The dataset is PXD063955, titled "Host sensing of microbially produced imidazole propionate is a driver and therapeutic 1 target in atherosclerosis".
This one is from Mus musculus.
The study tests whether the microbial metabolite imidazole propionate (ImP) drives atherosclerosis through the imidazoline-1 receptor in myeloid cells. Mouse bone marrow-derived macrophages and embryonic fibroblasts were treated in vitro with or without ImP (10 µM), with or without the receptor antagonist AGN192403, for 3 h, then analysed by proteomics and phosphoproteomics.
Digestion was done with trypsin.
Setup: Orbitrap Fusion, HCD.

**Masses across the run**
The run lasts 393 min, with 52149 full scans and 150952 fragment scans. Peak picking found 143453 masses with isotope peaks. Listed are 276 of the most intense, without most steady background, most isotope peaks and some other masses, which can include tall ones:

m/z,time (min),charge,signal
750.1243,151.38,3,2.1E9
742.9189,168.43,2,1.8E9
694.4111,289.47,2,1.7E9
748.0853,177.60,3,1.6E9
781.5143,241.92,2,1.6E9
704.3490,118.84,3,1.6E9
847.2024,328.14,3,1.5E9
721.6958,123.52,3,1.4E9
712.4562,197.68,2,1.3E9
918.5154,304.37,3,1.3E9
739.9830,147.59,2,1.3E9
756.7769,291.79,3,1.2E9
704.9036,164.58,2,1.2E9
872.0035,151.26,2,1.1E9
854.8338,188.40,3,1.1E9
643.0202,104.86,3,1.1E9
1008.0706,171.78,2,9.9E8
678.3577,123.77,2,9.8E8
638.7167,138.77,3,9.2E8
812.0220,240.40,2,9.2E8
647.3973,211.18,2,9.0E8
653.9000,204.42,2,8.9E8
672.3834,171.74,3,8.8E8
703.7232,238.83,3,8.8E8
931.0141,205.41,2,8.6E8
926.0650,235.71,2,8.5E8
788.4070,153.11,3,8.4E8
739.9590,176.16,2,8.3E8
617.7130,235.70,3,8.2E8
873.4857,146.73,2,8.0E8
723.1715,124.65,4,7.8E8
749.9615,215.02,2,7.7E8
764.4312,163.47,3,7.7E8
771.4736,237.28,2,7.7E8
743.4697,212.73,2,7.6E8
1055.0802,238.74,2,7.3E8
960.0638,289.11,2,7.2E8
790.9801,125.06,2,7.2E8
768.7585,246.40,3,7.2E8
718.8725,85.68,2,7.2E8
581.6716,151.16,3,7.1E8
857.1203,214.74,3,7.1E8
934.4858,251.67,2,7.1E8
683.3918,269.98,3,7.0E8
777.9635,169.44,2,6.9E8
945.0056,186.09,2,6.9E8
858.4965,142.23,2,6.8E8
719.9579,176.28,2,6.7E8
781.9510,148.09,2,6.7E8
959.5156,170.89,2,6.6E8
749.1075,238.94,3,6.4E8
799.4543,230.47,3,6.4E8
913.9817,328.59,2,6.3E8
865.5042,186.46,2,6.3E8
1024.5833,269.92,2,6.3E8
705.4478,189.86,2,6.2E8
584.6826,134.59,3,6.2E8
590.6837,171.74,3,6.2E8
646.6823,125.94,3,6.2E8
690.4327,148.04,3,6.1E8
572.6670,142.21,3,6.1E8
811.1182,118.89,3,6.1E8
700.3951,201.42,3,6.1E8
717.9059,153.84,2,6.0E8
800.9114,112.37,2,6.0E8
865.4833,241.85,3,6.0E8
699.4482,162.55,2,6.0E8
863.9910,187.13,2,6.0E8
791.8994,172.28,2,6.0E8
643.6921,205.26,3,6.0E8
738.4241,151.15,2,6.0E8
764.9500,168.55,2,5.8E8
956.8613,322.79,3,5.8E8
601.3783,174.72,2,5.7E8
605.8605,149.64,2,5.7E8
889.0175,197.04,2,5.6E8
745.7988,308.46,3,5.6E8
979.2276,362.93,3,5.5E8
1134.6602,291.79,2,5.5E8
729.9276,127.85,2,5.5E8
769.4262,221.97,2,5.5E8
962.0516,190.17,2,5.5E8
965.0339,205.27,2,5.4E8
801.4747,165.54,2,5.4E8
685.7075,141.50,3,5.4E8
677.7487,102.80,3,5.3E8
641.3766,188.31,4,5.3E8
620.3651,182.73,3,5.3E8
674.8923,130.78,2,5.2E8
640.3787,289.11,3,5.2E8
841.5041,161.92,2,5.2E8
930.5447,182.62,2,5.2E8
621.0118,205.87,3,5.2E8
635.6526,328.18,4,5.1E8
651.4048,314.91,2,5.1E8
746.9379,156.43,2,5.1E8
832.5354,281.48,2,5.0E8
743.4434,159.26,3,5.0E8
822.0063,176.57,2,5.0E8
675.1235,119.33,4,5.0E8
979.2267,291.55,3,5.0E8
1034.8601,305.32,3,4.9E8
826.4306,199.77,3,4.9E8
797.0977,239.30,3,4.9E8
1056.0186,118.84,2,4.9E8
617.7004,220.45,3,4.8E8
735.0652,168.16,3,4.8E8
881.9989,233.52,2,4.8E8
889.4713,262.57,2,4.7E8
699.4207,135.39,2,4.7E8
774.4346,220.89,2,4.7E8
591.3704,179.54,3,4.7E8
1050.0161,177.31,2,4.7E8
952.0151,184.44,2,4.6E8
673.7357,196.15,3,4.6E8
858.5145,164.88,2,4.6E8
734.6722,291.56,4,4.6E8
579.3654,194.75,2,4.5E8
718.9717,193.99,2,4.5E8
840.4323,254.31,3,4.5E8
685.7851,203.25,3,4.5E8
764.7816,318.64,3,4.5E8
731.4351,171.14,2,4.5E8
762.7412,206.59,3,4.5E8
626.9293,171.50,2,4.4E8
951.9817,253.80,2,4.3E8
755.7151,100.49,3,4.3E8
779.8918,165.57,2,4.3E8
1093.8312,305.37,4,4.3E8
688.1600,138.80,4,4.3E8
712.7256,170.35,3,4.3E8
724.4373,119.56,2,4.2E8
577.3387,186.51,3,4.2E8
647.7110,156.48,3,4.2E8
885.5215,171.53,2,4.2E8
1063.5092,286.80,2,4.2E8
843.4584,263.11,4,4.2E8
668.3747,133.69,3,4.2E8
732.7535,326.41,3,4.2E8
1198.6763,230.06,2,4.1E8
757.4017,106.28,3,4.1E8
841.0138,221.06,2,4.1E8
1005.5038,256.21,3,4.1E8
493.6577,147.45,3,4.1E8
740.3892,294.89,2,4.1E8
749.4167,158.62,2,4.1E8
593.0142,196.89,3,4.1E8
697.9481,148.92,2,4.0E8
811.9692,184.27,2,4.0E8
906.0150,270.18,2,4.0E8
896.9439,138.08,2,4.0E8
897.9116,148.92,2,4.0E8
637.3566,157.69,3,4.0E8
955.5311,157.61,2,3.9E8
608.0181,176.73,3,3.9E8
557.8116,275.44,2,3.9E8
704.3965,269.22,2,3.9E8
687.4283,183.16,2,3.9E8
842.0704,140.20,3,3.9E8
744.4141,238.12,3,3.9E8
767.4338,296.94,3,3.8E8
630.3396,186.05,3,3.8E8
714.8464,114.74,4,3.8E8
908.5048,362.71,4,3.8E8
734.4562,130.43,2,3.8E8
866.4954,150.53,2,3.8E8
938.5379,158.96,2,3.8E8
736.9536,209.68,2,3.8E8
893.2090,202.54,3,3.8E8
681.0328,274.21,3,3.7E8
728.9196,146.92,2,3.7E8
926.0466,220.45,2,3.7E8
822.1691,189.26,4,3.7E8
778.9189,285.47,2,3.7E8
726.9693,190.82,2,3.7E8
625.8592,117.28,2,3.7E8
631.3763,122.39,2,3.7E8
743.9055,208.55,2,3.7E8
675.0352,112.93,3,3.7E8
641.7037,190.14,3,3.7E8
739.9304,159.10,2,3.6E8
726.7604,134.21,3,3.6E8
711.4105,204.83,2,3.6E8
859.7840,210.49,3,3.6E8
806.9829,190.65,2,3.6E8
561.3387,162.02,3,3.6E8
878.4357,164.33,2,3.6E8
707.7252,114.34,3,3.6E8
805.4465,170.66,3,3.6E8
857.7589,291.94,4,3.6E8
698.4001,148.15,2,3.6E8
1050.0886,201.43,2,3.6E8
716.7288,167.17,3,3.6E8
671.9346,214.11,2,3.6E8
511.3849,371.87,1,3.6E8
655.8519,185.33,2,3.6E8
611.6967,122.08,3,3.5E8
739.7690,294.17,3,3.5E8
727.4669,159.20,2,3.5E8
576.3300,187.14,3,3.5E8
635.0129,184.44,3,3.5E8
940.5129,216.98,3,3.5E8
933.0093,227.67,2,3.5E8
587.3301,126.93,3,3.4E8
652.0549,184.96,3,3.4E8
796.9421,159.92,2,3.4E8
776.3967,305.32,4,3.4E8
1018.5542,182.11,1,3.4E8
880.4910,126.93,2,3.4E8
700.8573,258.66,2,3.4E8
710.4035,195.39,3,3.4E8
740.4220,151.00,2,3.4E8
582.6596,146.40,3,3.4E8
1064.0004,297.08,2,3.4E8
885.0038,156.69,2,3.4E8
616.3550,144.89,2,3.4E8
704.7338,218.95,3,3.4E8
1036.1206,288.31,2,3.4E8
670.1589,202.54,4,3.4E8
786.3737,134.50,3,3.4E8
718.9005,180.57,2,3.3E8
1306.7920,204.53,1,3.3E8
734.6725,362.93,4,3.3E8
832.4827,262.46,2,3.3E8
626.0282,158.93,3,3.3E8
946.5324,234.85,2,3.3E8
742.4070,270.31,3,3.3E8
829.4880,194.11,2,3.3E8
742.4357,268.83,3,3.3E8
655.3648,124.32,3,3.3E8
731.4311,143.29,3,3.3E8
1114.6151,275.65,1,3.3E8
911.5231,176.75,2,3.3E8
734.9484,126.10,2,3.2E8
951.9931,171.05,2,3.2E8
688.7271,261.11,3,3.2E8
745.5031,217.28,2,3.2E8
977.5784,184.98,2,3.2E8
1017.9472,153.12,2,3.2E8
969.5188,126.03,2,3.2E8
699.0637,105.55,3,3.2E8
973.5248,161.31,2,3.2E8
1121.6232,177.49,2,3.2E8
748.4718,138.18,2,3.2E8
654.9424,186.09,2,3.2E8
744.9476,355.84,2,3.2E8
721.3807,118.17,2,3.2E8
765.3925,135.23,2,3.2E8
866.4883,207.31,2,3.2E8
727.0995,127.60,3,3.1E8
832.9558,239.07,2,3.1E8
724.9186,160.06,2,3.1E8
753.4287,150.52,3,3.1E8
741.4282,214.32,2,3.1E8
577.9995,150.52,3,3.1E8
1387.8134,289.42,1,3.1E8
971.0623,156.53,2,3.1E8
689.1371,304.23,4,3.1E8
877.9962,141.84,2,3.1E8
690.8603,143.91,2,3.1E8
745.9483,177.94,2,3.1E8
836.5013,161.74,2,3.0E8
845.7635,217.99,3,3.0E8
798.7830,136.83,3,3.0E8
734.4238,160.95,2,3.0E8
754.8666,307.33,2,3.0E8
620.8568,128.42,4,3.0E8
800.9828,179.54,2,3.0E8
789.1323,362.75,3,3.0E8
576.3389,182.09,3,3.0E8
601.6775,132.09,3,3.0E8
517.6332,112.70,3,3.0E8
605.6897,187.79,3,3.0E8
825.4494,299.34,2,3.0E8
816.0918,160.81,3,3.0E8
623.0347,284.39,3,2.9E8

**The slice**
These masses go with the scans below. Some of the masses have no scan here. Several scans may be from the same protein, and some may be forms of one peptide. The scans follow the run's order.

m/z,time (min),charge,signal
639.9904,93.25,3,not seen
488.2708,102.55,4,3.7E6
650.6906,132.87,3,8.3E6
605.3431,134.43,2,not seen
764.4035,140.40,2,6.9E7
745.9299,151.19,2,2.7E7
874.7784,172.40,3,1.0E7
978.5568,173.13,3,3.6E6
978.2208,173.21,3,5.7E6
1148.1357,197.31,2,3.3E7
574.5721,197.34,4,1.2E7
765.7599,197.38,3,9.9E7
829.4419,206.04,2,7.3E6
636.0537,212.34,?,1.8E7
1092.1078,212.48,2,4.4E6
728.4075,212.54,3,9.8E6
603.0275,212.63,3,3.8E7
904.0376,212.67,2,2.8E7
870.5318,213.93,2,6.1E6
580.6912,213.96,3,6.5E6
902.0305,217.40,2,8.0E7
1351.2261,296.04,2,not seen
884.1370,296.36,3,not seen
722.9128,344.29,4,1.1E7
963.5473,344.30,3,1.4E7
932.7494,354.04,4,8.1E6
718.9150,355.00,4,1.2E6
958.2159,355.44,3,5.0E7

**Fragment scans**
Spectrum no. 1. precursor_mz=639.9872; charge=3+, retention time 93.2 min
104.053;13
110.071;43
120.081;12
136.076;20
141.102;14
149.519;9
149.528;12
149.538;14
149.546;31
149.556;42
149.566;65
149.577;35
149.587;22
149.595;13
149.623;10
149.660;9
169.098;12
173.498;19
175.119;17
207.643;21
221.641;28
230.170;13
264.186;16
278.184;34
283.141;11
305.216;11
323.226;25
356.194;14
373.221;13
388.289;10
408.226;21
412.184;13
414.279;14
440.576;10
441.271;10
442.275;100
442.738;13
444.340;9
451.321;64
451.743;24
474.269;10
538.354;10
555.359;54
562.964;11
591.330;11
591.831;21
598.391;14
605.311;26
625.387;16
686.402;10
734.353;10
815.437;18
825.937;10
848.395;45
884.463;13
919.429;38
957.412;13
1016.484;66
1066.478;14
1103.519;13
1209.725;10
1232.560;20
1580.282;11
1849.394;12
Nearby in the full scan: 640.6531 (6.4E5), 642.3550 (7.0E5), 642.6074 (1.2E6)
Putative peptide: [TMTpro]-HLMESPANEMTPTR
Confidence in the match: very high, 99%
From: Cytosol aminopeptidase (Lap3, Q9CPY7)
Peak assignments:
* 175.12 = y1
* 373.22 = y3
* 474.27 = y4
* 605.31 = y5
* 734.35 = y6
* 848.40 = y7
* 919.43 = y8
* 1016.48 = y9
* 1103.52 = y10
* 1232.56 = y11
* 442.28 = b1
* 221.64 = b1^2+
* 555.36 = b2
* 278.18 = b2^2+
* 686.40 = b3
* 815.44 = b4
* 408.23 = b4^2+
* 451.74 = b5^2+
* 356.19 = y3-NH3
* 884.46 = b5-H2O
* 442.74 = b5-H2O^2+
* 414.28 = a1
* 141.10 = int PA-CO
* 169.10 = int PA
* 283.14 = int PAN
* 412.18 = int PANE
* 104.05 = M immonium
* 110.07 = H immonium
* 305.22 = cleaved tag

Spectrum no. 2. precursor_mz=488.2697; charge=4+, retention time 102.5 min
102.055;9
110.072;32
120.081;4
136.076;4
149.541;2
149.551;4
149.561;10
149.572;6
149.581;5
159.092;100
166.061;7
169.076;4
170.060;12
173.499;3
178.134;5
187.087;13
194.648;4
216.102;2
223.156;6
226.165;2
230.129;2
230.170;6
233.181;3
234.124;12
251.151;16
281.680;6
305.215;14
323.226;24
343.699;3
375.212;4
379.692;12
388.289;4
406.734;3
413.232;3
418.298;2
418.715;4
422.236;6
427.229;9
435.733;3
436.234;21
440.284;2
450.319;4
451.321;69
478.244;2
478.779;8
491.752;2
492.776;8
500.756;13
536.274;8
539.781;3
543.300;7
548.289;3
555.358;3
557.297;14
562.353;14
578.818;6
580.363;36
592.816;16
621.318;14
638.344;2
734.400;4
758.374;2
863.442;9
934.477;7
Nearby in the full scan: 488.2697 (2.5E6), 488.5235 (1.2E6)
Putative peptide: [TMTpro]-LHGSGDLEAWEK[TMTpro]
Confidence in the match: very high, 99%
From: Cytosol aminopeptidase (Lap3, Q9CPY7)
Peak assignments:
* 451.32 = y1
* 226.17 = y1^2+
* 580.36 = y2
* 418.30 = b1
* 555.36 = b2
* 436.23 = b6^2+
* 492.78 = b7^2+
* 557.30 = b8^2+
* 592.82 = b9^2+
* 562.35 = y2-H2O
* 281.68 = y2-H2O^2+
* 375.21 = y3-NH3^2+
* 758.37 = y11-NH3^2+
* 427.23 = b6-H2O^2+
* 548.29 = b8-H2O^2+
* 102.06 = E immonium
* 110.07 = H immonium
* 159.09 = W immonium
* 305.22 = cleaved tag

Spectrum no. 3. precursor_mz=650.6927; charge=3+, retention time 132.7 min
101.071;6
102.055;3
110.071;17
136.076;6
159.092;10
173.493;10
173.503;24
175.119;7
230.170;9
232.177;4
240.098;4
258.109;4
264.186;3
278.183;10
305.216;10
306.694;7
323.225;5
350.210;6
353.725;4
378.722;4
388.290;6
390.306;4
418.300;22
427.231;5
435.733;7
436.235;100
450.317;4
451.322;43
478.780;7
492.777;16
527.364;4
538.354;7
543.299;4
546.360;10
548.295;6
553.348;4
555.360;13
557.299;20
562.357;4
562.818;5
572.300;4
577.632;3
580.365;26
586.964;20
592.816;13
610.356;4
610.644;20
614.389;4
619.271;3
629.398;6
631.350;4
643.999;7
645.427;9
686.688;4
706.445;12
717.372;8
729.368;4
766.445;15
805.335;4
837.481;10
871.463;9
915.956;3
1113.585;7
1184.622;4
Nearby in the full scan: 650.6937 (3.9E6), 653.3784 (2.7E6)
The same neutral mass as scan 2, in a different charge state, but 30 min later. Recurring here: scan 2's b1, b2, b6^2+, b7^2+, b8^2+, b9^2+, y1 and y2.
Putative peptide: [TMTpro]-LHGSGDLEAWEK[TMTpro]
Confidence in the match: very high, 99%
From: Cytosol aminopeptidase (Lap3, Q9CPY7)
Peak assignments:
* 451.32 = y1
* 580.37 = y2
* 766.45 = y3
* 837.48 = y4
* 418.30 = b1
* 555.36 = b2
* 278.18 = b2^2+
* 306.69 = b3^2+
* 350.21 = b4^2+
* 378.72 = b5^2+
* 871.46 = b6
* 436.24 = b6^2+
* 492.78 = b7^2+
* 1113.59 = b8
* 557.30 = b8^2+
* 1184.62 = b9
* 592.82 = b9^2+
* 562.36 = y2-H2O
* 427.23 = b6-H2O^2+
* 548.30 = b8-H2O^2+
* 390.31 = a1
* 527.36 = a2
* 102.06 = E immonium
* 110.07 = H immonium
* 159.09 = W immonium
* 305.22 = cleaved tag

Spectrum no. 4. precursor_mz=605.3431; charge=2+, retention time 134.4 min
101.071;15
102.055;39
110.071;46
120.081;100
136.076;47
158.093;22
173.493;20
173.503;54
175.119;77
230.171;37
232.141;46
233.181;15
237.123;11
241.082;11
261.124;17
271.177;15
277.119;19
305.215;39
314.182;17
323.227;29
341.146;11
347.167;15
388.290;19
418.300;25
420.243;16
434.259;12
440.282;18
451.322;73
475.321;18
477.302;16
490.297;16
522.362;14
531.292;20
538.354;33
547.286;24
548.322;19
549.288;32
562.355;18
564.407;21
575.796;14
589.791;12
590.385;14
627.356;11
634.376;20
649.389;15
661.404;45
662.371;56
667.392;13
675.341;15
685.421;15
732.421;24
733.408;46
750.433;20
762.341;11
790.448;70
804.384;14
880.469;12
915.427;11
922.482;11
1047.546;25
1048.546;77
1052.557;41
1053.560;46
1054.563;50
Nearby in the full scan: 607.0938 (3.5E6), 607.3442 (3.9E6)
Putative peptide: [TMTpro]-DEIPYLR
Confidence in the match: moderate, 75%
From: Cytosol aminopeptidase (Lap3, Q9CPY7) (or a close relative), if the peptide is right
Peak assignments:
* 175.12 = y1
* 548.32 = y4
* 661.40 = y5
* 790.45 = y6
* 420.24 = b1
* 549.29 = b2
* 662.37 = b3
* 922.48 = b5
* 158.09 = y1-NH3
* 271.18 = y2-NH3
* 531.29 = y4-NH3
* 634.38 = a3
* 102.06 = E immonium
* 136.08 = Y immonium
* 305.22 = cleaved tag

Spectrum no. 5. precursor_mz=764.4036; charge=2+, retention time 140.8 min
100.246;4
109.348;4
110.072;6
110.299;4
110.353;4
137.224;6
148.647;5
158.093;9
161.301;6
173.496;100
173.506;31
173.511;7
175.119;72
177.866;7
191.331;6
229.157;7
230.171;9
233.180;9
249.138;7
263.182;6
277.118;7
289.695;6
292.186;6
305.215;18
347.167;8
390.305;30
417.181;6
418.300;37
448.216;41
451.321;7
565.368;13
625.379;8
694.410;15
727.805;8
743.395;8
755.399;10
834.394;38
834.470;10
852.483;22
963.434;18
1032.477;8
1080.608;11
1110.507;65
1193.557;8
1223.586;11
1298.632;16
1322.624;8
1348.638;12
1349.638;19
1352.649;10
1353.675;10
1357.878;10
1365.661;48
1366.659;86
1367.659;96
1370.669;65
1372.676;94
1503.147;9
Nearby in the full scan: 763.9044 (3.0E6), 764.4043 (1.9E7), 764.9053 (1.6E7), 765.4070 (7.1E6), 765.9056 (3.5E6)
Putative peptide: [TMTpro]-LFEASVETGDR
Confidence in the match: very high, 99%
From: Cytosol aminopeptidase (Lap3, Q9CPY7)
Peak assignments:
* 175.12 = y1
* 347.17 = y3
* 448.22 = y4
* 834.39 = y8
* 963.43 = y9
* 1110.51 = y10
* 418.30 = b1
* 565.37 = b2
* 694.41 = b3
* 852.48 = b5
* 1353.68 = b10
* 158.09 = y1-NH3
* 834.47 = b5-H2O
* 390.31 = a1
* 755.40 = parent-H2O^2+
* 305.22 = cleaved tag

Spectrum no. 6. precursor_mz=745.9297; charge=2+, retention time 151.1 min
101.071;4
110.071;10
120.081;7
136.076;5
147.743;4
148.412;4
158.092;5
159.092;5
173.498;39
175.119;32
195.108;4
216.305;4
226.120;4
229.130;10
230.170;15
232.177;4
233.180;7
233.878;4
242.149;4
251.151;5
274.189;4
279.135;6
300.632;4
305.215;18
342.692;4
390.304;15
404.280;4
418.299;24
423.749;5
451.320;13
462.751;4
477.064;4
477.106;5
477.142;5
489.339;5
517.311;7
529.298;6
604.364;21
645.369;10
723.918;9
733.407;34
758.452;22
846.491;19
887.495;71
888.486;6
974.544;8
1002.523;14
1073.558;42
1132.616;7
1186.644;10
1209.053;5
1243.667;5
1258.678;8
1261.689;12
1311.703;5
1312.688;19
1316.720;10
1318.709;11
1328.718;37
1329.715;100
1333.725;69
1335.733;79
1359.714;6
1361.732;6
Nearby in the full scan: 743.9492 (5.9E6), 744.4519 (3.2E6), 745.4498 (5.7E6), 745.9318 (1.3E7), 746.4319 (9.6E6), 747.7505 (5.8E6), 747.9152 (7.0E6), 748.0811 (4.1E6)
Putative peptide: [TMTpro]-IADEIQTGLAR
Confidence in the match: very high, 99%
From: Ornithine aminotransferase, mitochondrial (Oat, P29758)
Peak assignments:
* 175.12 = y1
* 517.31 = y5
* 645.37 = y6
* 758.45 = y7
* 887.50 = y8
* 1002.52 = y9
* 1073.56 = y10
* 418.30 = b1
* 489.34 = b2
* 604.36 = b3
* 733.41 = b4
* 846.49 = b5
* 974.54 = b6
* 1132.62 = b8
* 158.09 = y1-NH3
* 229.13 = y2-NH3
* 390.30 = a1
* 242.15 = int GLA
* 101.07 = Q immonium
* 305.22 = cleaved tag

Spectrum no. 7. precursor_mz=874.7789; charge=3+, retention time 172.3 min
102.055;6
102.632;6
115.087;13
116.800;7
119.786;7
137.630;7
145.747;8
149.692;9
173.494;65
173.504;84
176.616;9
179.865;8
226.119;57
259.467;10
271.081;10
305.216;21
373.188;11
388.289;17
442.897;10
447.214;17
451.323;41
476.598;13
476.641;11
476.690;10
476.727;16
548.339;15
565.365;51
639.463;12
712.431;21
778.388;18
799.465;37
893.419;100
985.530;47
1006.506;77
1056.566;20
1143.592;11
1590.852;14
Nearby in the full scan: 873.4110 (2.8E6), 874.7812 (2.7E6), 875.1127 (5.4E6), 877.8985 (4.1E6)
Putative peptide: DK[TMTpro]DDDLPQFTSAGESFNK[TMTpro]
Confidence in the match: very high, 99%
From: Cytosol aminopeptidase (Lap3, Q9CPY7)
Peak assignments:
* 451.32 = y1
* 565.37 = y2
* 712.43 = y3
* 799.47 = y4
* 985.53 = y6
* 1056.57 = y7
* 1143.59 = y8
* 548.34 = b2
* 778.39 = b4
* 893.42 = b5
* 447.21 = b5^2+
* 1006.51 = b6
* 226.12 = int PQ
* 373.19 = int PQF
* 102.06 = E immonium
* 305.22 = cleaved tag

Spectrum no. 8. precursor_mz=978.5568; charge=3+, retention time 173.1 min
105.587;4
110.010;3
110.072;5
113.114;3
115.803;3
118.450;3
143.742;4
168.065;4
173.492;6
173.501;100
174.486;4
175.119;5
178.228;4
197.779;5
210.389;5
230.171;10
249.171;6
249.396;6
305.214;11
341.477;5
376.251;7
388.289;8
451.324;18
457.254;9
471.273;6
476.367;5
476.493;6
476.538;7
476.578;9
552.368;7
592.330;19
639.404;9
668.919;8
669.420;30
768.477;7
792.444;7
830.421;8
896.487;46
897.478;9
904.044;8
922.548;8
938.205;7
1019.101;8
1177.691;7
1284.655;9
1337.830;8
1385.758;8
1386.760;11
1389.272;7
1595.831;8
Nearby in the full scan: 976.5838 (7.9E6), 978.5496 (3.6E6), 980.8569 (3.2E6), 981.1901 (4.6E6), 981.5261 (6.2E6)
Putative peptide: [TMTpro]-ATDLSLK[TMTpro]PTLSATEPC[Carbamidomethyl]STK[TMTpro] isolated at M+1
Confidence in the match: very high, 99%
From: Remodeling and spacing factor 1 (Rsf1, E9PWW9)
Peak assignments:
* 451.32 = y1
* 552.37 = y2
* 639.40 = y3
* 896.49 = y5
* 1284.66 = y9
* 1595.83 = y12
* 376.25 = b1
* 592.33 = b3
* 792.44 = b5
* 1337.83 = b7
* 669.42 = b7^2+
* 768.48 = b9^2+
* 904.04 = b12^2+
* 1019.10 = b14^2+
* 305.21 = cleaved tag

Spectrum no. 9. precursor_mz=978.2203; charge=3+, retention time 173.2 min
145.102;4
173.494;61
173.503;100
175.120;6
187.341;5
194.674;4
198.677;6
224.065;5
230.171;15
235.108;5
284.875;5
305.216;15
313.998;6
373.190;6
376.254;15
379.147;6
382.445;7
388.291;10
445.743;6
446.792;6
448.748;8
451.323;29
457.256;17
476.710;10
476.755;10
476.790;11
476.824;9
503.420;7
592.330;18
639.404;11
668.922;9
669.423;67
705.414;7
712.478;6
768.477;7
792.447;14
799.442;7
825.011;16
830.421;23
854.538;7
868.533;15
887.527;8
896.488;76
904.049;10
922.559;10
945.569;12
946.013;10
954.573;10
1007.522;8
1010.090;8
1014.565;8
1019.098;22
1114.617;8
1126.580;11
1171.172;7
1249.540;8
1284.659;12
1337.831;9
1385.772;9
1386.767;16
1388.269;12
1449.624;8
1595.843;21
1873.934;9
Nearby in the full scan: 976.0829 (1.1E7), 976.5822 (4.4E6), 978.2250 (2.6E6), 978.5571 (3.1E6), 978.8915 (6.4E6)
Putative peptide: [TMTpro]-ATDLSLK[TMTpro]PTLSATEPC[Carbamidomethyl]STK[TMTpro]
Confidence in the match: very high, 99%
From: Remodeling and spacing factor 1 (Rsf1, E9PWW9)
Peak assignments:
* 451.32 = y1
* 639.40 = y3
* 799.44 = y4
* 896.49 = y5
* 448.75 = y5^2+
* 1126.58 = y7
* 1284.66 = y9
* 1595.84 = y12
* 1014.57 = y13^2+
* 1171.17 = y16^2+
* 376.25 = b1
* 592.33 = b3
* 705.41 = b4
* 792.45 = b5
* 1337.83 = b7
* 669.42 = b7^2+
* 768.48 = b9^2+
* 825.01 = b10^2+
* 868.53 = b11^2+
* 904.05 = b12^2+
* 954.57 = b13^2+
* 1019.10 = b14^2+
* 1007.52 = y6-H2O
* 887.53 = b6-H2O
* 945.57 = b13-H2O^2+
* 1010.09 = b14-H2O^2+
* 305.22 = cleaved tag

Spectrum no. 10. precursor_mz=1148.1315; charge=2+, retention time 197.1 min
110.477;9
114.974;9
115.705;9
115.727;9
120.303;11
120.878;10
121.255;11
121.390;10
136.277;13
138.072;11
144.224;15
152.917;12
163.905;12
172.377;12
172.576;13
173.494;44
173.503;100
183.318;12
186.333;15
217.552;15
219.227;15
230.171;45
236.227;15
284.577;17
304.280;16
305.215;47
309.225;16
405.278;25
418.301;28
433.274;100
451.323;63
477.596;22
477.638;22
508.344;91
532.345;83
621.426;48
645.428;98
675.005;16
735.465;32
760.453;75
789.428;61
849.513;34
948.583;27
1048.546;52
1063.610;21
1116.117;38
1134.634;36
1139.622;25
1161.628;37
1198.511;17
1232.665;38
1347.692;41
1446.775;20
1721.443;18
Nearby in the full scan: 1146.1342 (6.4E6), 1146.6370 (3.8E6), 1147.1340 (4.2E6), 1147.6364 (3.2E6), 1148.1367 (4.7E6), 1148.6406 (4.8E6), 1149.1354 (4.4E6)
Putative peptide: [TMTpro]-QVIDC[Carbamidomethyl]QLADVNNLGK[TMTpro]
Confidence in the match: very high, 99%
From: Cytosol aminopeptidase (Lap3, Q9CPY7)
Peak assignments:
* 451.32 = y1
* 508.34 = y2
* 621.43 = y3
* 735.47 = y4
* 849.51 = y5
* 948.58 = y6
* 1063.61 = y7
* 1134.63 = y8
* 433.27 = b1
* 532.35 = b2
* 645.43 = b3
* 760.45 = b4
* 1048.55 = b6
* 1161.63 = b7
* 1232.67 = b8
* 1347.69 = b9
* 1446.78 = b10
* 405.28 = a1
* 1139.62 = parent-NH3^2+
* 305.22 = cleaved tag

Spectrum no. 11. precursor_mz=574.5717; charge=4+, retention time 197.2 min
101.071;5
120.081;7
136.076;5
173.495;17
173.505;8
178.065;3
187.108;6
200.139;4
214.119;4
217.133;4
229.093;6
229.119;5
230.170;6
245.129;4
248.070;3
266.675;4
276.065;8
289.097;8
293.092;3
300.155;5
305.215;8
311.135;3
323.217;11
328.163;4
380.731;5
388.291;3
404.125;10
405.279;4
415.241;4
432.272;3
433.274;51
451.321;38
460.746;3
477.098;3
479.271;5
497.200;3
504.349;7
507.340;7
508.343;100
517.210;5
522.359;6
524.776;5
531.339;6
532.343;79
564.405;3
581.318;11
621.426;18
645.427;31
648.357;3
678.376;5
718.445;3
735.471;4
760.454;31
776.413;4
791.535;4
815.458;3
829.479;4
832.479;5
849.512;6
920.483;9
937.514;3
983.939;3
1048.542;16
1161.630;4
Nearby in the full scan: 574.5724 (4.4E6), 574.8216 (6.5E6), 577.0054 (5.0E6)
Same neutral mass as scan 10, in a different charge state and at about the same time. Shared peaks include that scan's b4, b6, b7, y1, y2, y3, y4 and y5.
Putative peptide: [TMTpro]-QVIDC[Carbamidomethyl]QLADVNNLGK[TMTpro]
Confidence in the match: very high, 99%
From: Cytosol aminopeptidase (Lap3, Q9CPY7)
Peak assignments:
* 451.32 = y1
* 508.34 = y2
* 621.43 = y3
* 735.47 = y4
* 849.51 = y5
* 433.27 = b1
* 532.34 = b2
* 645.43 = b3
* 760.45 = b4
* 920.48 = b5
* 1048.54 = b6
* 1161.63 = b7
* 718.45 = y4-NH3
* 832.48 = y5-NH3
* 405.28 = a1
* 504.35 = a2
* 214.12 = int VN
* 229.09 = int NN
* 229.12 = int ID
* 248.07 = int DC[Carbamidomethyl]-CO
* 276.07 = int DC[Carbamidomethyl]
* 289.10 = int C[Carbamidomethyl]Q
* 300.16 = int LAD
* 328.16 = int VNN
* 404.13 = int DC[Carbamidomethyl]Q
* 517.21 = int IDC[Carbamidomethyl]Q
* 101.07 = Q immonium
* 305.22 = cleaved tag

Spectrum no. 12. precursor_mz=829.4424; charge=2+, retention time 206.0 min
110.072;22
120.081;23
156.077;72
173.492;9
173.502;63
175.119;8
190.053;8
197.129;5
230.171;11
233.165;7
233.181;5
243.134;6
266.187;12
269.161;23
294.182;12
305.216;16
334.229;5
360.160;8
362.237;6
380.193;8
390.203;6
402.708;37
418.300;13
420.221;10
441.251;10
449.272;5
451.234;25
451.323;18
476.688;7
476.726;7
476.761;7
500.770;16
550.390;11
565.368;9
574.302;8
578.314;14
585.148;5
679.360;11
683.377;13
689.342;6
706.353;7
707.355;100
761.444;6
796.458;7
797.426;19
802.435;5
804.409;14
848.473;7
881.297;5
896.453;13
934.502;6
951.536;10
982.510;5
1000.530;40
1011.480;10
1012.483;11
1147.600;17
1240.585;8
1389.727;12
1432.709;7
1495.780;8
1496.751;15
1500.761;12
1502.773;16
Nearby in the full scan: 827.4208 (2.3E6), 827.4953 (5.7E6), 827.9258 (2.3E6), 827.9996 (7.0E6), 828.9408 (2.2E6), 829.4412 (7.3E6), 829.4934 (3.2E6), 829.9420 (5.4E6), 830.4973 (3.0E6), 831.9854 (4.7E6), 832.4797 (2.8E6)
Putative peptide: [TMTpro]-GSEEPPVFLEIH
Confidence in the match: very high, 99%
From: Cytosol aminopeptidase (Lap3, Q9CPY7)
Peak assignments:
* 156.08 = y1
* 269.16 = y2
* 951.54 = y8
* 362.24 = b1
* 449.27 = b2
* 578.31 = b3
* 707.36 = b4
* 804.41 = b5
* 1000.53 = b7
* 1147.60 = b8
* 1389.73 = b10
* 380.19 = y3-H2O
* 689.34 = b4-H2O
* 679.36 = a4
* 197.13 = int PV
* 243.13 = int LE
* 294.18 = int PPV
* 390.20 = int FLE
* 441.25 = int PPVF
* 683.38 = int PPVFLE
* 110.07 = H immonium
* 120.08 = F immonium
* 305.22 = cleaved tag

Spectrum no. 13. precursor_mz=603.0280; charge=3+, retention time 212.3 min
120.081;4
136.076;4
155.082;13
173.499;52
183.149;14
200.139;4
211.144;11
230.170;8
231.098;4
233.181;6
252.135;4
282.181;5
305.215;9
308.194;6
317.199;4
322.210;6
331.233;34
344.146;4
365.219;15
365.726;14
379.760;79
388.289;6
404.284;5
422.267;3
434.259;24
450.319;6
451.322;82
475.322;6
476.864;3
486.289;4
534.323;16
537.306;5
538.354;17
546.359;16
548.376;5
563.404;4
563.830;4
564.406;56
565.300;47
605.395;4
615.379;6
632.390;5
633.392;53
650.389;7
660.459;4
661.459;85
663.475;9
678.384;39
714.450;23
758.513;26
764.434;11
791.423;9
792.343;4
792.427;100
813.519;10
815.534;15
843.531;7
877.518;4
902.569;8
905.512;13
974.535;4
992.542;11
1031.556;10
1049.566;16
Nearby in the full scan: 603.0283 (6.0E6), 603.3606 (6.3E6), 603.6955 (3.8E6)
Putative peptide: [TMTpro]-EMLNISGPPLK[TMTpro]
Confidence in the match: very high, 99%
From: Cytosol aminopeptidase (Lap3, Q9CPY7)
Peak assignments:
* 451.32 = y1
* 564.41 = y2
* 661.46 = y3
* 331.23 = y3^2+
* 758.51 = y4
* 379.76 = y4^2+
* 815.53 = y5
* 902.57 = y6
* 434.26 = b1
* 565.30 = b2
* 678.38 = b3
* 792.43 = b4
* 905.51 = b5
* 992.54 = b6
* 1049.57 = b7
* 974.54 = b6-H2O
* 1031.56 = b7-H2O
* 537.31 = a2
* 650.39 = a3
* 764.43 = a4
* 877.52 = a5
* 155.08 = int GP
* 183.15 = int PL-CO
* 211.14 = int PL
* 252.14 = int GPP
* 365.22 = int GPPL
* 305.22 = cleaved tag

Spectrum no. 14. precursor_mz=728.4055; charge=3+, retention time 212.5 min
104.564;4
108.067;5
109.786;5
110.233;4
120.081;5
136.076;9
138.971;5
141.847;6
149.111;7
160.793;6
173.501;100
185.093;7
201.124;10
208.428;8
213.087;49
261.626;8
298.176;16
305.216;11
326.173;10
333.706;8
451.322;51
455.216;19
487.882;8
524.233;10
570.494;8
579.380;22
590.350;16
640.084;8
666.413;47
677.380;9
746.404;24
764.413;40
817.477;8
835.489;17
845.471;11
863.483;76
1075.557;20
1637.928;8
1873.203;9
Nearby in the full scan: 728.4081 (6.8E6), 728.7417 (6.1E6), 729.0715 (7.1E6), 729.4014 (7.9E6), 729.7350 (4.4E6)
Putative peptide: [TMTpro]-GIDSSVPDIESLSQK[TMTpro]
Confidence in the match: very high, 99%
From: Remodeling and spacing factor 1 (Rsf1, E9PWW9)
Peak assignments:
* 451.32 = y1
* 579.38 = y2
* 666.41 = y3
* 333.71 = y3^2+
* 590.35 = b3
* 677.38 = b4
* 764.41 = b5
* 863.48 = b6
* 1075.56 = b8
* 746.40 = b5-H2O
* 845.47 = b6-H2O
* 835.49 = a6
* 185.09 = int PD-CO
* 201.12 = int SL
* 213.09 = int PD
* 326.17 = int PDI
* 455.22 = int PDIE
* 305.22 = cleaved tag

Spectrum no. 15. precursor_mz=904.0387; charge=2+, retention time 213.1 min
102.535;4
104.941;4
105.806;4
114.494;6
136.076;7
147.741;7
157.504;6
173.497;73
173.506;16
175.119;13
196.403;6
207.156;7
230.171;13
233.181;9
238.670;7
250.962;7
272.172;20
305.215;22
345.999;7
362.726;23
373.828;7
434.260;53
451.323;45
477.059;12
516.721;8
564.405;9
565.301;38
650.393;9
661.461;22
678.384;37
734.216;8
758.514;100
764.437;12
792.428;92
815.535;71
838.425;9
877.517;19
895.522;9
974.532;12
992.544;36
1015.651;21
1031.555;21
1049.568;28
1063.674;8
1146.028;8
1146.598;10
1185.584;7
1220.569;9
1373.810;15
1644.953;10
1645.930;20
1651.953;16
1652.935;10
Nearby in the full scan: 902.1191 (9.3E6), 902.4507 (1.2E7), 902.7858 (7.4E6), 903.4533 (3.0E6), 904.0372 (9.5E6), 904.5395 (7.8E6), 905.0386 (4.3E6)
The same neutral mass as scan 13, at another charge. The peaks in common include that scan's b4, b6, b7, y1, y2, y3, y4 and y5.
Putative peptide: [TMTpro]-EMLNISGPPLK[TMTpro]
Confidence in the match: very high, 99%
From: Cytosol aminopeptidase (Lap3, Q9CPY7)
Peak assignments:
* 451.32 = y1
* 564.41 = y2
* 661.46 = y3
* 758.51 = y4
* 815.54 = y5
* 1015.65 = y7
* 1373.81 = y10
* 434.26 = b1
* 565.30 = b2
* 678.38 = b3
* 792.43 = b4
* 992.54 = b6
* 1049.57 = b7
* 974.53 = b6-H2O
* 1031.56 = b7-H2O
* 650.39 = a3
* 764.44 = a4
* 895.52 = parent-NH3^2+
* 305.22 = cleaved tag

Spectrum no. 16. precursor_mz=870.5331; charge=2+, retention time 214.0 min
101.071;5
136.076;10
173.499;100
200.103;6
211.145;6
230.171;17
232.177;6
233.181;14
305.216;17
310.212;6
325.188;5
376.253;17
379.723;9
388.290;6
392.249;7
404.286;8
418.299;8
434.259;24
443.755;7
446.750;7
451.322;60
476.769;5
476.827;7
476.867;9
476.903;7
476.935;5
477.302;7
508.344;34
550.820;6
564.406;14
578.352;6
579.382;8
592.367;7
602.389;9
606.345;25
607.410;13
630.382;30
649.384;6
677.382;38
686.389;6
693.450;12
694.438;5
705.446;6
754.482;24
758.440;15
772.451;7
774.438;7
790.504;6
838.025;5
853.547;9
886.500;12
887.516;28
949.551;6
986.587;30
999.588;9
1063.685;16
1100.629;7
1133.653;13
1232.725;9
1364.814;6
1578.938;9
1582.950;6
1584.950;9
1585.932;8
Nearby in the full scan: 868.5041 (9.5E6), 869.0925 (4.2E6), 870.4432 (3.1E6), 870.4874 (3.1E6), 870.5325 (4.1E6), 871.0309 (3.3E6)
Putative peptide: [TMTpro]-ATEAPLVFVGK[TMTpro]
Confidence in the match: very high, 99%
From: Cytosol aminopeptidase (Lap3, Q9CPY7)
Peak assignments:
* 451.32 = y1
* 508.34 = y2
* 607.41 = y3
* 754.48 = y4
* 853.55 = y5
* 1063.69 = y7
* 1364.81 = y10
* 376.25 = b1
* 477.30 = b2
* 606.35 = b3
* 677.38 = b4
* 774.44 = b5
* 887.52 = b6
* 986.59 = b7
* 1133.65 = b8
* 1232.73 = b9
* 578.35 = a3
* 649.38 = a4
* 310.21 = int PLV
* 305.22 = cleaved tag

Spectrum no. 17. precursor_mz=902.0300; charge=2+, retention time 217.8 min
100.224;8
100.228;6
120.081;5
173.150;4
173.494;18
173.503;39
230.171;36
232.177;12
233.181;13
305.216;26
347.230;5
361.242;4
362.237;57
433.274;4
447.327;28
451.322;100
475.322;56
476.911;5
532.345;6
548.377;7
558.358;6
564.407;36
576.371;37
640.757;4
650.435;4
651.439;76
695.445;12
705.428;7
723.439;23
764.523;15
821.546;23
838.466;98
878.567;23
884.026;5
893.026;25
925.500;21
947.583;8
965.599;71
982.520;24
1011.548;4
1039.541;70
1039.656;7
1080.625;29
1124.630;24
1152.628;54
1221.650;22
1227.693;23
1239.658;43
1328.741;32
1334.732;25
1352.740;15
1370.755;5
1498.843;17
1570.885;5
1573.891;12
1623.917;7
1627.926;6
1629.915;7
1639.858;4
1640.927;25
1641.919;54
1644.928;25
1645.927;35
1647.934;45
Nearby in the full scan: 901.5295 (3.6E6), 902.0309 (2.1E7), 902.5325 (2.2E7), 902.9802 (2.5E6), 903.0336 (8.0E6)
Putative peptide: [TMTpro]-GITFDSGGISIK[TMTpro]
Confidence in the match: very high, 99%
From: Cytosol aminopeptidase (Lap3, Q9CPY7)
Peak assignments:
* 451.32 = y1
* 564.41 = y2
* 651.44 = y3
* 764.52 = y4
* 821.55 = y5
* 878.57 = y6
* 965.60 = y7
* 1080.63 = y8
* 1227.69 = y9
* 1328.74 = y10
* 362.24 = b1
* 475.32 = b2
* 576.37 = b3
* 723.44 = b4
* 838.47 = b5
* 925.50 = b6
* 982.52 = b7
* 1039.54 = b8
* 1152.63 = b9
* 1239.66 = b10
* 1352.74 = b11
* 947.58 = y7-H2O
* 558.36 = b3-H2O
* 705.43 = b4-H2O
* 1221.65 = b10-H2O
* 1334.73 = b11-H2O
* 447.33 = a2
* 548.38 = a3
* 695.45 = a4
* 1011.55 = a8
* 1124.63 = a9
* 893.03 = parent-H2O^2+
* 120.08 = F immonium
* 305.22 = cleaved tag

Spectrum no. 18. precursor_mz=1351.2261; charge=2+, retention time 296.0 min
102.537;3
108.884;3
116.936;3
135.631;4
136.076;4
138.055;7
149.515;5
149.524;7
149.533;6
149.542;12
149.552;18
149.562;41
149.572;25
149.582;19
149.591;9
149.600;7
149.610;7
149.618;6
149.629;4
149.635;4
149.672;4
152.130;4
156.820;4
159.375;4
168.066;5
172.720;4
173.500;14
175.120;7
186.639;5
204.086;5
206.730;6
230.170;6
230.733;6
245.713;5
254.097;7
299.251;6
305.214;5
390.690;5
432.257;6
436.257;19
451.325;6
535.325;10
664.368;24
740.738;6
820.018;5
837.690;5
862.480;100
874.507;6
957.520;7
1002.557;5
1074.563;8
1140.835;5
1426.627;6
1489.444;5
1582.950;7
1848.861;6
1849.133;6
Putative peptide: [TMTpro]-MVEPIQGEAGVIVPDPGYLTGVR
Confidence in the match: high, 90%
From: Ornithine aminotransferase, mitochondrial (Oat, P29758)
Peak assignments:
* 175.12 = y1
* 432.26 = y4
* 862.48 = y8
* 1074.56 = y10
* 436.26 = b1
* 535.33 = b2
* 664.37 = b3
* 874.51 = b5
* 1002.56 = b6
* 136.08 = Y immonium
* 305.21 = cleaved tag

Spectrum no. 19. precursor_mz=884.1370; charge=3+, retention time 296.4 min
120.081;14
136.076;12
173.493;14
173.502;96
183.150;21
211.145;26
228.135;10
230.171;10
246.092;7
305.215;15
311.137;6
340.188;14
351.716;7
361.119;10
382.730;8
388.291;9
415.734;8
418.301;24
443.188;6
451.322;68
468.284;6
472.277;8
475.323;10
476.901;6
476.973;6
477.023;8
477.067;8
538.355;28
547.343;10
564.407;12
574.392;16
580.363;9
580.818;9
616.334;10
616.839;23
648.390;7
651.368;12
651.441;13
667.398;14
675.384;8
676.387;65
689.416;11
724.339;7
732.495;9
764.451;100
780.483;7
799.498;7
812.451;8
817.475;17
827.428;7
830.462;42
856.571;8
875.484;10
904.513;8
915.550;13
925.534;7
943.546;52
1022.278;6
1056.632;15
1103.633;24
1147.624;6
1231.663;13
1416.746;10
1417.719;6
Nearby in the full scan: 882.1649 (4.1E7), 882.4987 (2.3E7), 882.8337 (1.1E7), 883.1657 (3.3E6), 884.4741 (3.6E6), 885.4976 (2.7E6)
Putative peptide: [TMTpro]-LEEPGLLNMDMPLEPSEK[TMTpro]
Confidence in the match: very high, 99%
From: Remodeling and spacing factor 1 (Rsf1, E9PWW9)
Peak assignments:
* 451.32 = y1
* 580.36 = y2
* 667.40 = y3
* 764.45 = y4
* 382.73 = y4^2+
* 1103.63 = y7
* 418.30 = b1
* 547.34 = b2
* 676.39 = b3
* 830.46 = b5
* 943.55 = b6
* 1056.63 = b7
* 1416.75 = b10
* 875.48 = y5-H2O
* 812.45 = b5-H2O
* 925.53 = b6-H2O
* 648.39 = a3
* 915.55 = a6
* 183.15 = int PL-CO
* 211.15 = int PL
* 228.14 = int LN
* 246.09 = int NM
* 340.19 = int PLE
* 361.12 = int NMD
* 305.22 = cleaved tag

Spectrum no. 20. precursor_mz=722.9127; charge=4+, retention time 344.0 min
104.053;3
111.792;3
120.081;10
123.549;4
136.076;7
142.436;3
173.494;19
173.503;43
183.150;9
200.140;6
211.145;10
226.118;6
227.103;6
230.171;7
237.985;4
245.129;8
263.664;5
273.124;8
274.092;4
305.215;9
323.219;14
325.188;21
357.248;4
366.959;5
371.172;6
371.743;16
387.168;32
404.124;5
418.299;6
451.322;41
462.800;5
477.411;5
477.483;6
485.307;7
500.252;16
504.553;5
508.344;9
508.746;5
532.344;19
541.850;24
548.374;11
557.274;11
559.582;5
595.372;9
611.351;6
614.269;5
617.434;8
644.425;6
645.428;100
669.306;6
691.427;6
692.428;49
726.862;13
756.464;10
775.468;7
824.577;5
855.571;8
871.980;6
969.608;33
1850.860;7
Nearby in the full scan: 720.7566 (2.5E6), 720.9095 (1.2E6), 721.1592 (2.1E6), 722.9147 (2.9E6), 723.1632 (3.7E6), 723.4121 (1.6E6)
Putative peptide: [TMTpro]-LNLPINIIGLAPLC[Carbamidomethyl]ENM[Oxidation]PSGK[TMTpro]
Confidence in the match: very high, 99%
From: Cytosol aminopeptidase (Lap3, Q9CPY7)
Peak assignments:
* 451.32 = y1
* 508.34 = y2
* 595.37 = y3
* 692.43 = y4
* 726.86 = y10^2+
* 418.30 = b1
* 532.34 = b2
* 645.43 = b3
* 855.57 = b5
* 969.61 = b6
* 775.47 = y5-CH4SO
* 617.43 = a3
* 183.15 = int LP-CO
* 211.15 = int LP
* 325.19 = int NLP
* 404.12 = int C[Carbamidomethyl]EN
* 104.05 = M immonium
* 305.22 = cleaved tag

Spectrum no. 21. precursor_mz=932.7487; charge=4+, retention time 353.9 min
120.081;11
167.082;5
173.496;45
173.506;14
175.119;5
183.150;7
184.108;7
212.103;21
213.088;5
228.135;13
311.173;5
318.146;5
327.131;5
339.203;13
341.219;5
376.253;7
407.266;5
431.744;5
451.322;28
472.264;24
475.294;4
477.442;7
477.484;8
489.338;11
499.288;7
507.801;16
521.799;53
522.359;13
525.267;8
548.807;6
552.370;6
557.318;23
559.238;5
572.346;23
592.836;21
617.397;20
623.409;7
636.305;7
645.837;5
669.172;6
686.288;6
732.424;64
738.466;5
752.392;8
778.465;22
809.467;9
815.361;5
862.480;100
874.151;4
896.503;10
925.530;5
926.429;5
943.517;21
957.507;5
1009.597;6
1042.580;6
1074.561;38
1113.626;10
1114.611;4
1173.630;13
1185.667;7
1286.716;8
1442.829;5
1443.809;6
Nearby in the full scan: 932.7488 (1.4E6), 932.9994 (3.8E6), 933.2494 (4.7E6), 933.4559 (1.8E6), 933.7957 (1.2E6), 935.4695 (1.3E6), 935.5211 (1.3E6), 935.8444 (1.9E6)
Compared with scan 18, this peptide measures about 1026.53 Da heavier. Shared peaks include scan 18's y1, y8 and y10.
Putative peptide: [TMTpro]-ALQDPNVAAFMVEPIQGEAGVIVPDPGYLTGVR
Confidence in the match: high, 90%
From: Ornithine aminotransferase, mitochondrial (Oat, P29758)
Peak assignments:
* 175.12 = y1
* 862.48 = y8
* 431.74 = y8^2+
* 1074.56 = y10
* 1173.63 = y11
* 1286.72 = y12
* 376.25 = b1
* 489.34 = b2
* 617.40 = b3
* 732.42 = b4
* 943.52 = b6
* 1042.58 = b7
* 1113.63 = b8
* 228.14 = int AGV
* 311.17 = int PNV
* 318.15 = int PGY
* 327.13 = int DPN
* 339.20 = int PIQ
* 341.22 = int AGVI
* 525.27 = int PIQGE
* 120.08 = F immonium

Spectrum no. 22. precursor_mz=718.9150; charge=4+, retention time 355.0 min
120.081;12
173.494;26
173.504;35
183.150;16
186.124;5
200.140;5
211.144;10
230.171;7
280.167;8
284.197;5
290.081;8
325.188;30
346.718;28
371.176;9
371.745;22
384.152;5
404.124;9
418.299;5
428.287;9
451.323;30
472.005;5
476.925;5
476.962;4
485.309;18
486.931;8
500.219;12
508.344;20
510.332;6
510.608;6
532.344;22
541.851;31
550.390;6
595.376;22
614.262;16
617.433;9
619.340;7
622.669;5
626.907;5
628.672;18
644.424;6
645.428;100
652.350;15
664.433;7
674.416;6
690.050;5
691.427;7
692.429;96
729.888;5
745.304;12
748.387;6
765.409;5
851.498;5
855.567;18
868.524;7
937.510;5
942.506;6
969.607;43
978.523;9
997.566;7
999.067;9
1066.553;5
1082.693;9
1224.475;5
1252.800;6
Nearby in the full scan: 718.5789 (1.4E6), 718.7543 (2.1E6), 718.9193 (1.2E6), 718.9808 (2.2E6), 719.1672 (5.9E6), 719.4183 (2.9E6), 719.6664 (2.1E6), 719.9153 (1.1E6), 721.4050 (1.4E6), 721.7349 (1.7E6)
Against scan 20, the neutral mass is about 15.99 Da lighter. The peaks in common include scan 20's b2, b3, b5, b6, y1, y2, y3 and y4.
Putative peptide: [TMTpro]-LNLPINIIGLAPLC[Carbamidomethyl]ENMPSGK[TMTpro]
Confidence in the match: very high, 99%
From: Cytosol aminopeptidase (Lap3, Q9CPY7)
Peak assignments:
* 451.32 = y1
* 508.34 = y2
* 595.38 = y3
* 692.43 = y4
* 346.72 = y4^2+
* 937.51 = y6
* 1066.55 = y7
* 418.30 = b1
* 532.34 = b2
* 645.43 = b3
* 855.57 = b5
* 969.61 = b6
* 1082.69 = b7
* 1252.80 = b9
* 674.42 = y4-H2O
* 617.43 = a3
* 183.15 = int LP-CO
* 211.14 = int LP
* 284.20 = int IIG
* 290.08 = int C[Carbamidomethyl]E
* 325.19 = int NLP
* 371.18 = int PLC[Carbamidomethyl]
* 404.12 = int C[Carbamidomethyl]EN
* 500.22 = int PLC[Carbamidomethyl]E
* 614.26 = int PLC[Carbamidomethyl]EN
* 745.30 = int PLC[Carbamidomethyl]ENM

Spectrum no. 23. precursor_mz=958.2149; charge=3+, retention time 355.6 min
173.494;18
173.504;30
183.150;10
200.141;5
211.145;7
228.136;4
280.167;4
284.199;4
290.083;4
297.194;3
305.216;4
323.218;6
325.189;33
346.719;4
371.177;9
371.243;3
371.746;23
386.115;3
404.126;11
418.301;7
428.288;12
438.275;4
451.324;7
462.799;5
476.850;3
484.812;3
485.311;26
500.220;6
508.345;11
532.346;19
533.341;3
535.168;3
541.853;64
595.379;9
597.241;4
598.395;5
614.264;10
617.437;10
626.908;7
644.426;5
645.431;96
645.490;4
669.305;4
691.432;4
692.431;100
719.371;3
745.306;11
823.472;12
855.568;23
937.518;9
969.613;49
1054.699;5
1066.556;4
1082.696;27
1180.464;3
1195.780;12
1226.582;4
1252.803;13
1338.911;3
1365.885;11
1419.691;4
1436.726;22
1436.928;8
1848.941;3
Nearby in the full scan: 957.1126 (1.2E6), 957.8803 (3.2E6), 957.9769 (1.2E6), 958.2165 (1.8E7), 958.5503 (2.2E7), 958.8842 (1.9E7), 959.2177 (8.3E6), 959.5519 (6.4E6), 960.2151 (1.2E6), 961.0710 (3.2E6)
Same neutral mass as scan 22, in a different charge state. Shared peaks include scan 22's b9, y1, y2, y3, y4, y4^2+, y6 and y7.
Putative peptide: [TMTpro]-LNLPINIIGLAPLC[Carbamidomethyl]ENMPSGK[TMTpro]
Confidence in the match: very high, 99%
From: Cytosol aminopeptidase (Lap3, Q9CPY7)
Peak assignments:
* 451.32 = y1
* 508.35 = y2
* 595.38 = y3
* 692.43 = y4
* 346.72 = y4^2+
* 823.47 = y5
* 937.52 = y6
* 1066.56 = y7
* 1226.58 = y8
* 1436.73 = y10
* 418.30 = b1
* 532.35 = b2
* 645.43 = b3
* 855.57 = b5
* 969.61 = b6
* 1082.70 = b7
* 1195.78 = b8
* 1252.80 = b9
* 1365.89 = b10
* 1436.93 = b11
* 1419.69 = y10-NH3
* 617.44 = a3
* 1054.70 = a7
* 183.15 = int LP-CO
* 200.14 = int NL-CO
* 211.15 = int LP
* 228.14 = int NL
* 284.20 = int IIG
* 290.08 = int C[Carbamidomethyl]E
* 325.19 = int NLP
* 371.18 = int PLC[Carbamidomethyl]
* 386.12 = int C[Carbamidomethyl]EN-H2O
* 404.13 = int C[Carbamidomethyl]EN
* 438.28 = int NLPI
* 500.22 = int PLC[Carbamidomethyl]E
* 535.17 = int C[Carbamidomethyl]ENM
* 614.26 = int PLC[Carbamidomethyl]EN
* 745.31 = int PLC[Carbamidomethyl]ENM
* 305.22 = cleaved tag

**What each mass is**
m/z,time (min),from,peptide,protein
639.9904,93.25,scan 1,[TMTpro]-HLMESPANEMTPTR,Lap3
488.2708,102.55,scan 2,[TMTpro]-LHGSGDLEAWEK[TMTpro],Lap3
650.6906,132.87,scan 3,[TMTpro]-LHGSGDLEAWEK[TMTpro],Lap3
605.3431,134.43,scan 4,[TMTpro]-DEIPYLR (uncertain),"Lap3 (or a close relative), if the peptide is right"
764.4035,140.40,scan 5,[TMTpro]-LFEASVETGDR,Lap3
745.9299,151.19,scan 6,[TMTpro]-IADEIQTGLAR,Oat
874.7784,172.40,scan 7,DK[TMTpro]DDDLPQFTSAGESFNK[TMTpro],Lap3
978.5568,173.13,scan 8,[TMTpro]-ATDLSLK[TMTpro]PTLSATEPC[Carbamidomethyl]STK[TMTpro] isolated at M+1,Rsf1
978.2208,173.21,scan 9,[TMTpro]-ATDLSLK[TMTpro]PTLSATEPC[Carbamidomethyl]STK[TMTpro],Rsf1
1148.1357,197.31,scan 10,[TMTpro]-QVIDC[Carbamidomethyl]QLADVNNLGK[TMTpro],Lap3
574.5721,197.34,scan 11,[TMTpro]-QVIDC[Carbamidomethyl]QLADVNNLGK[TMTpro],Lap3
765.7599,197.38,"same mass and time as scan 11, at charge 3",[TMTpro]-QVIDC[Carbamidomethyl]QLADVNNLGK[TMTpro],Lap3
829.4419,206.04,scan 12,[TMTpro]-GSEEPPVFLEIH,Lap3
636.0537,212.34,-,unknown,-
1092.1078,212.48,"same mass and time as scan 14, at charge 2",[TMTpro]-GIDSSVPDIESLSQK[TMTpro],Rsf1
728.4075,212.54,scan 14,[TMTpro]-GIDSSVPDIESLSQK[TMTpro],Rsf1
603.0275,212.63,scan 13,[TMTpro]-EMLNISGPPLK[TMTpro],Lap3
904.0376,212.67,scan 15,[TMTpro]-EMLNISGPPLK[TMTpro],Lap3
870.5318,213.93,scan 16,[TMTpro]-ATEAPLVFVGK[TMTpro],Lap3
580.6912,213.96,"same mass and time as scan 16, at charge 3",[TMTpro]-ATEAPLVFVGK[TMTpro],Lap3
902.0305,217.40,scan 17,[TMTpro]-GITFDSGGISIK[TMTpro],Lap3
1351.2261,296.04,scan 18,[TMTpro]-MVEPIQGEAGVIVPDPGYLTGVR,Oat
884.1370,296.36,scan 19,[TMTpro]-LEEPGLLNMDMPLEPSEK[TMTpro],Rsf1
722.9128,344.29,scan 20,[TMTpro]-LNLPINIIGLAPLC[Carbamidomethyl]ENM[Oxidation]PSGK[TMTpro],Lap3
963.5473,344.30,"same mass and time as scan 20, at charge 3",[TMTpro]-LNLPINIIGLAPLC[Carbamidomethyl]ENM[Oxidation]PSGK[TMTpro],Lap3
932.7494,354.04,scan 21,[TMTpro]-ALQDPNVAAFMVEPIQGEAGVIVPDPGYLTGVR,Oat
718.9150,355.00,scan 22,[TMTpro]-LNLPINIIGLAPLC[Carbamidomethyl]ENMPSGK[TMTpro],Lap3
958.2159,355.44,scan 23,[TMTpro]-LNLPINIIGLAPLC[Carbamidomethyl]ENMPSGK[TMTpro],Lap3

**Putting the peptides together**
- Scans 1, 2, 3, 5, 7, 10, 11, 12, 13, 15, 16, 17, 20, 22 and 23: 10 peptides of Cytosol aminopeptidase (Lap3, Q9CPY7). These scans cover residues 44-61, 69-79, 177-188, 201-214, 254-265, 272-294, 322-342, 418-428 and 441-455 of its 519 residues. Scan 4 may belong here too.
- Scans 6, 18 and 21: 3 peptides of Ornithine aminotransferase, mitochondrial (Oat, P29758). These scans cover residues 218-250 and 261-271 of its 439 residues.
- Scans 8, 9, 14 and 19: 3 peptides of Remodeling and spacing factor 1 (Rsf1, E9PWW9). These scans cover residues 516-530 and 533-569 of its 1441 residues.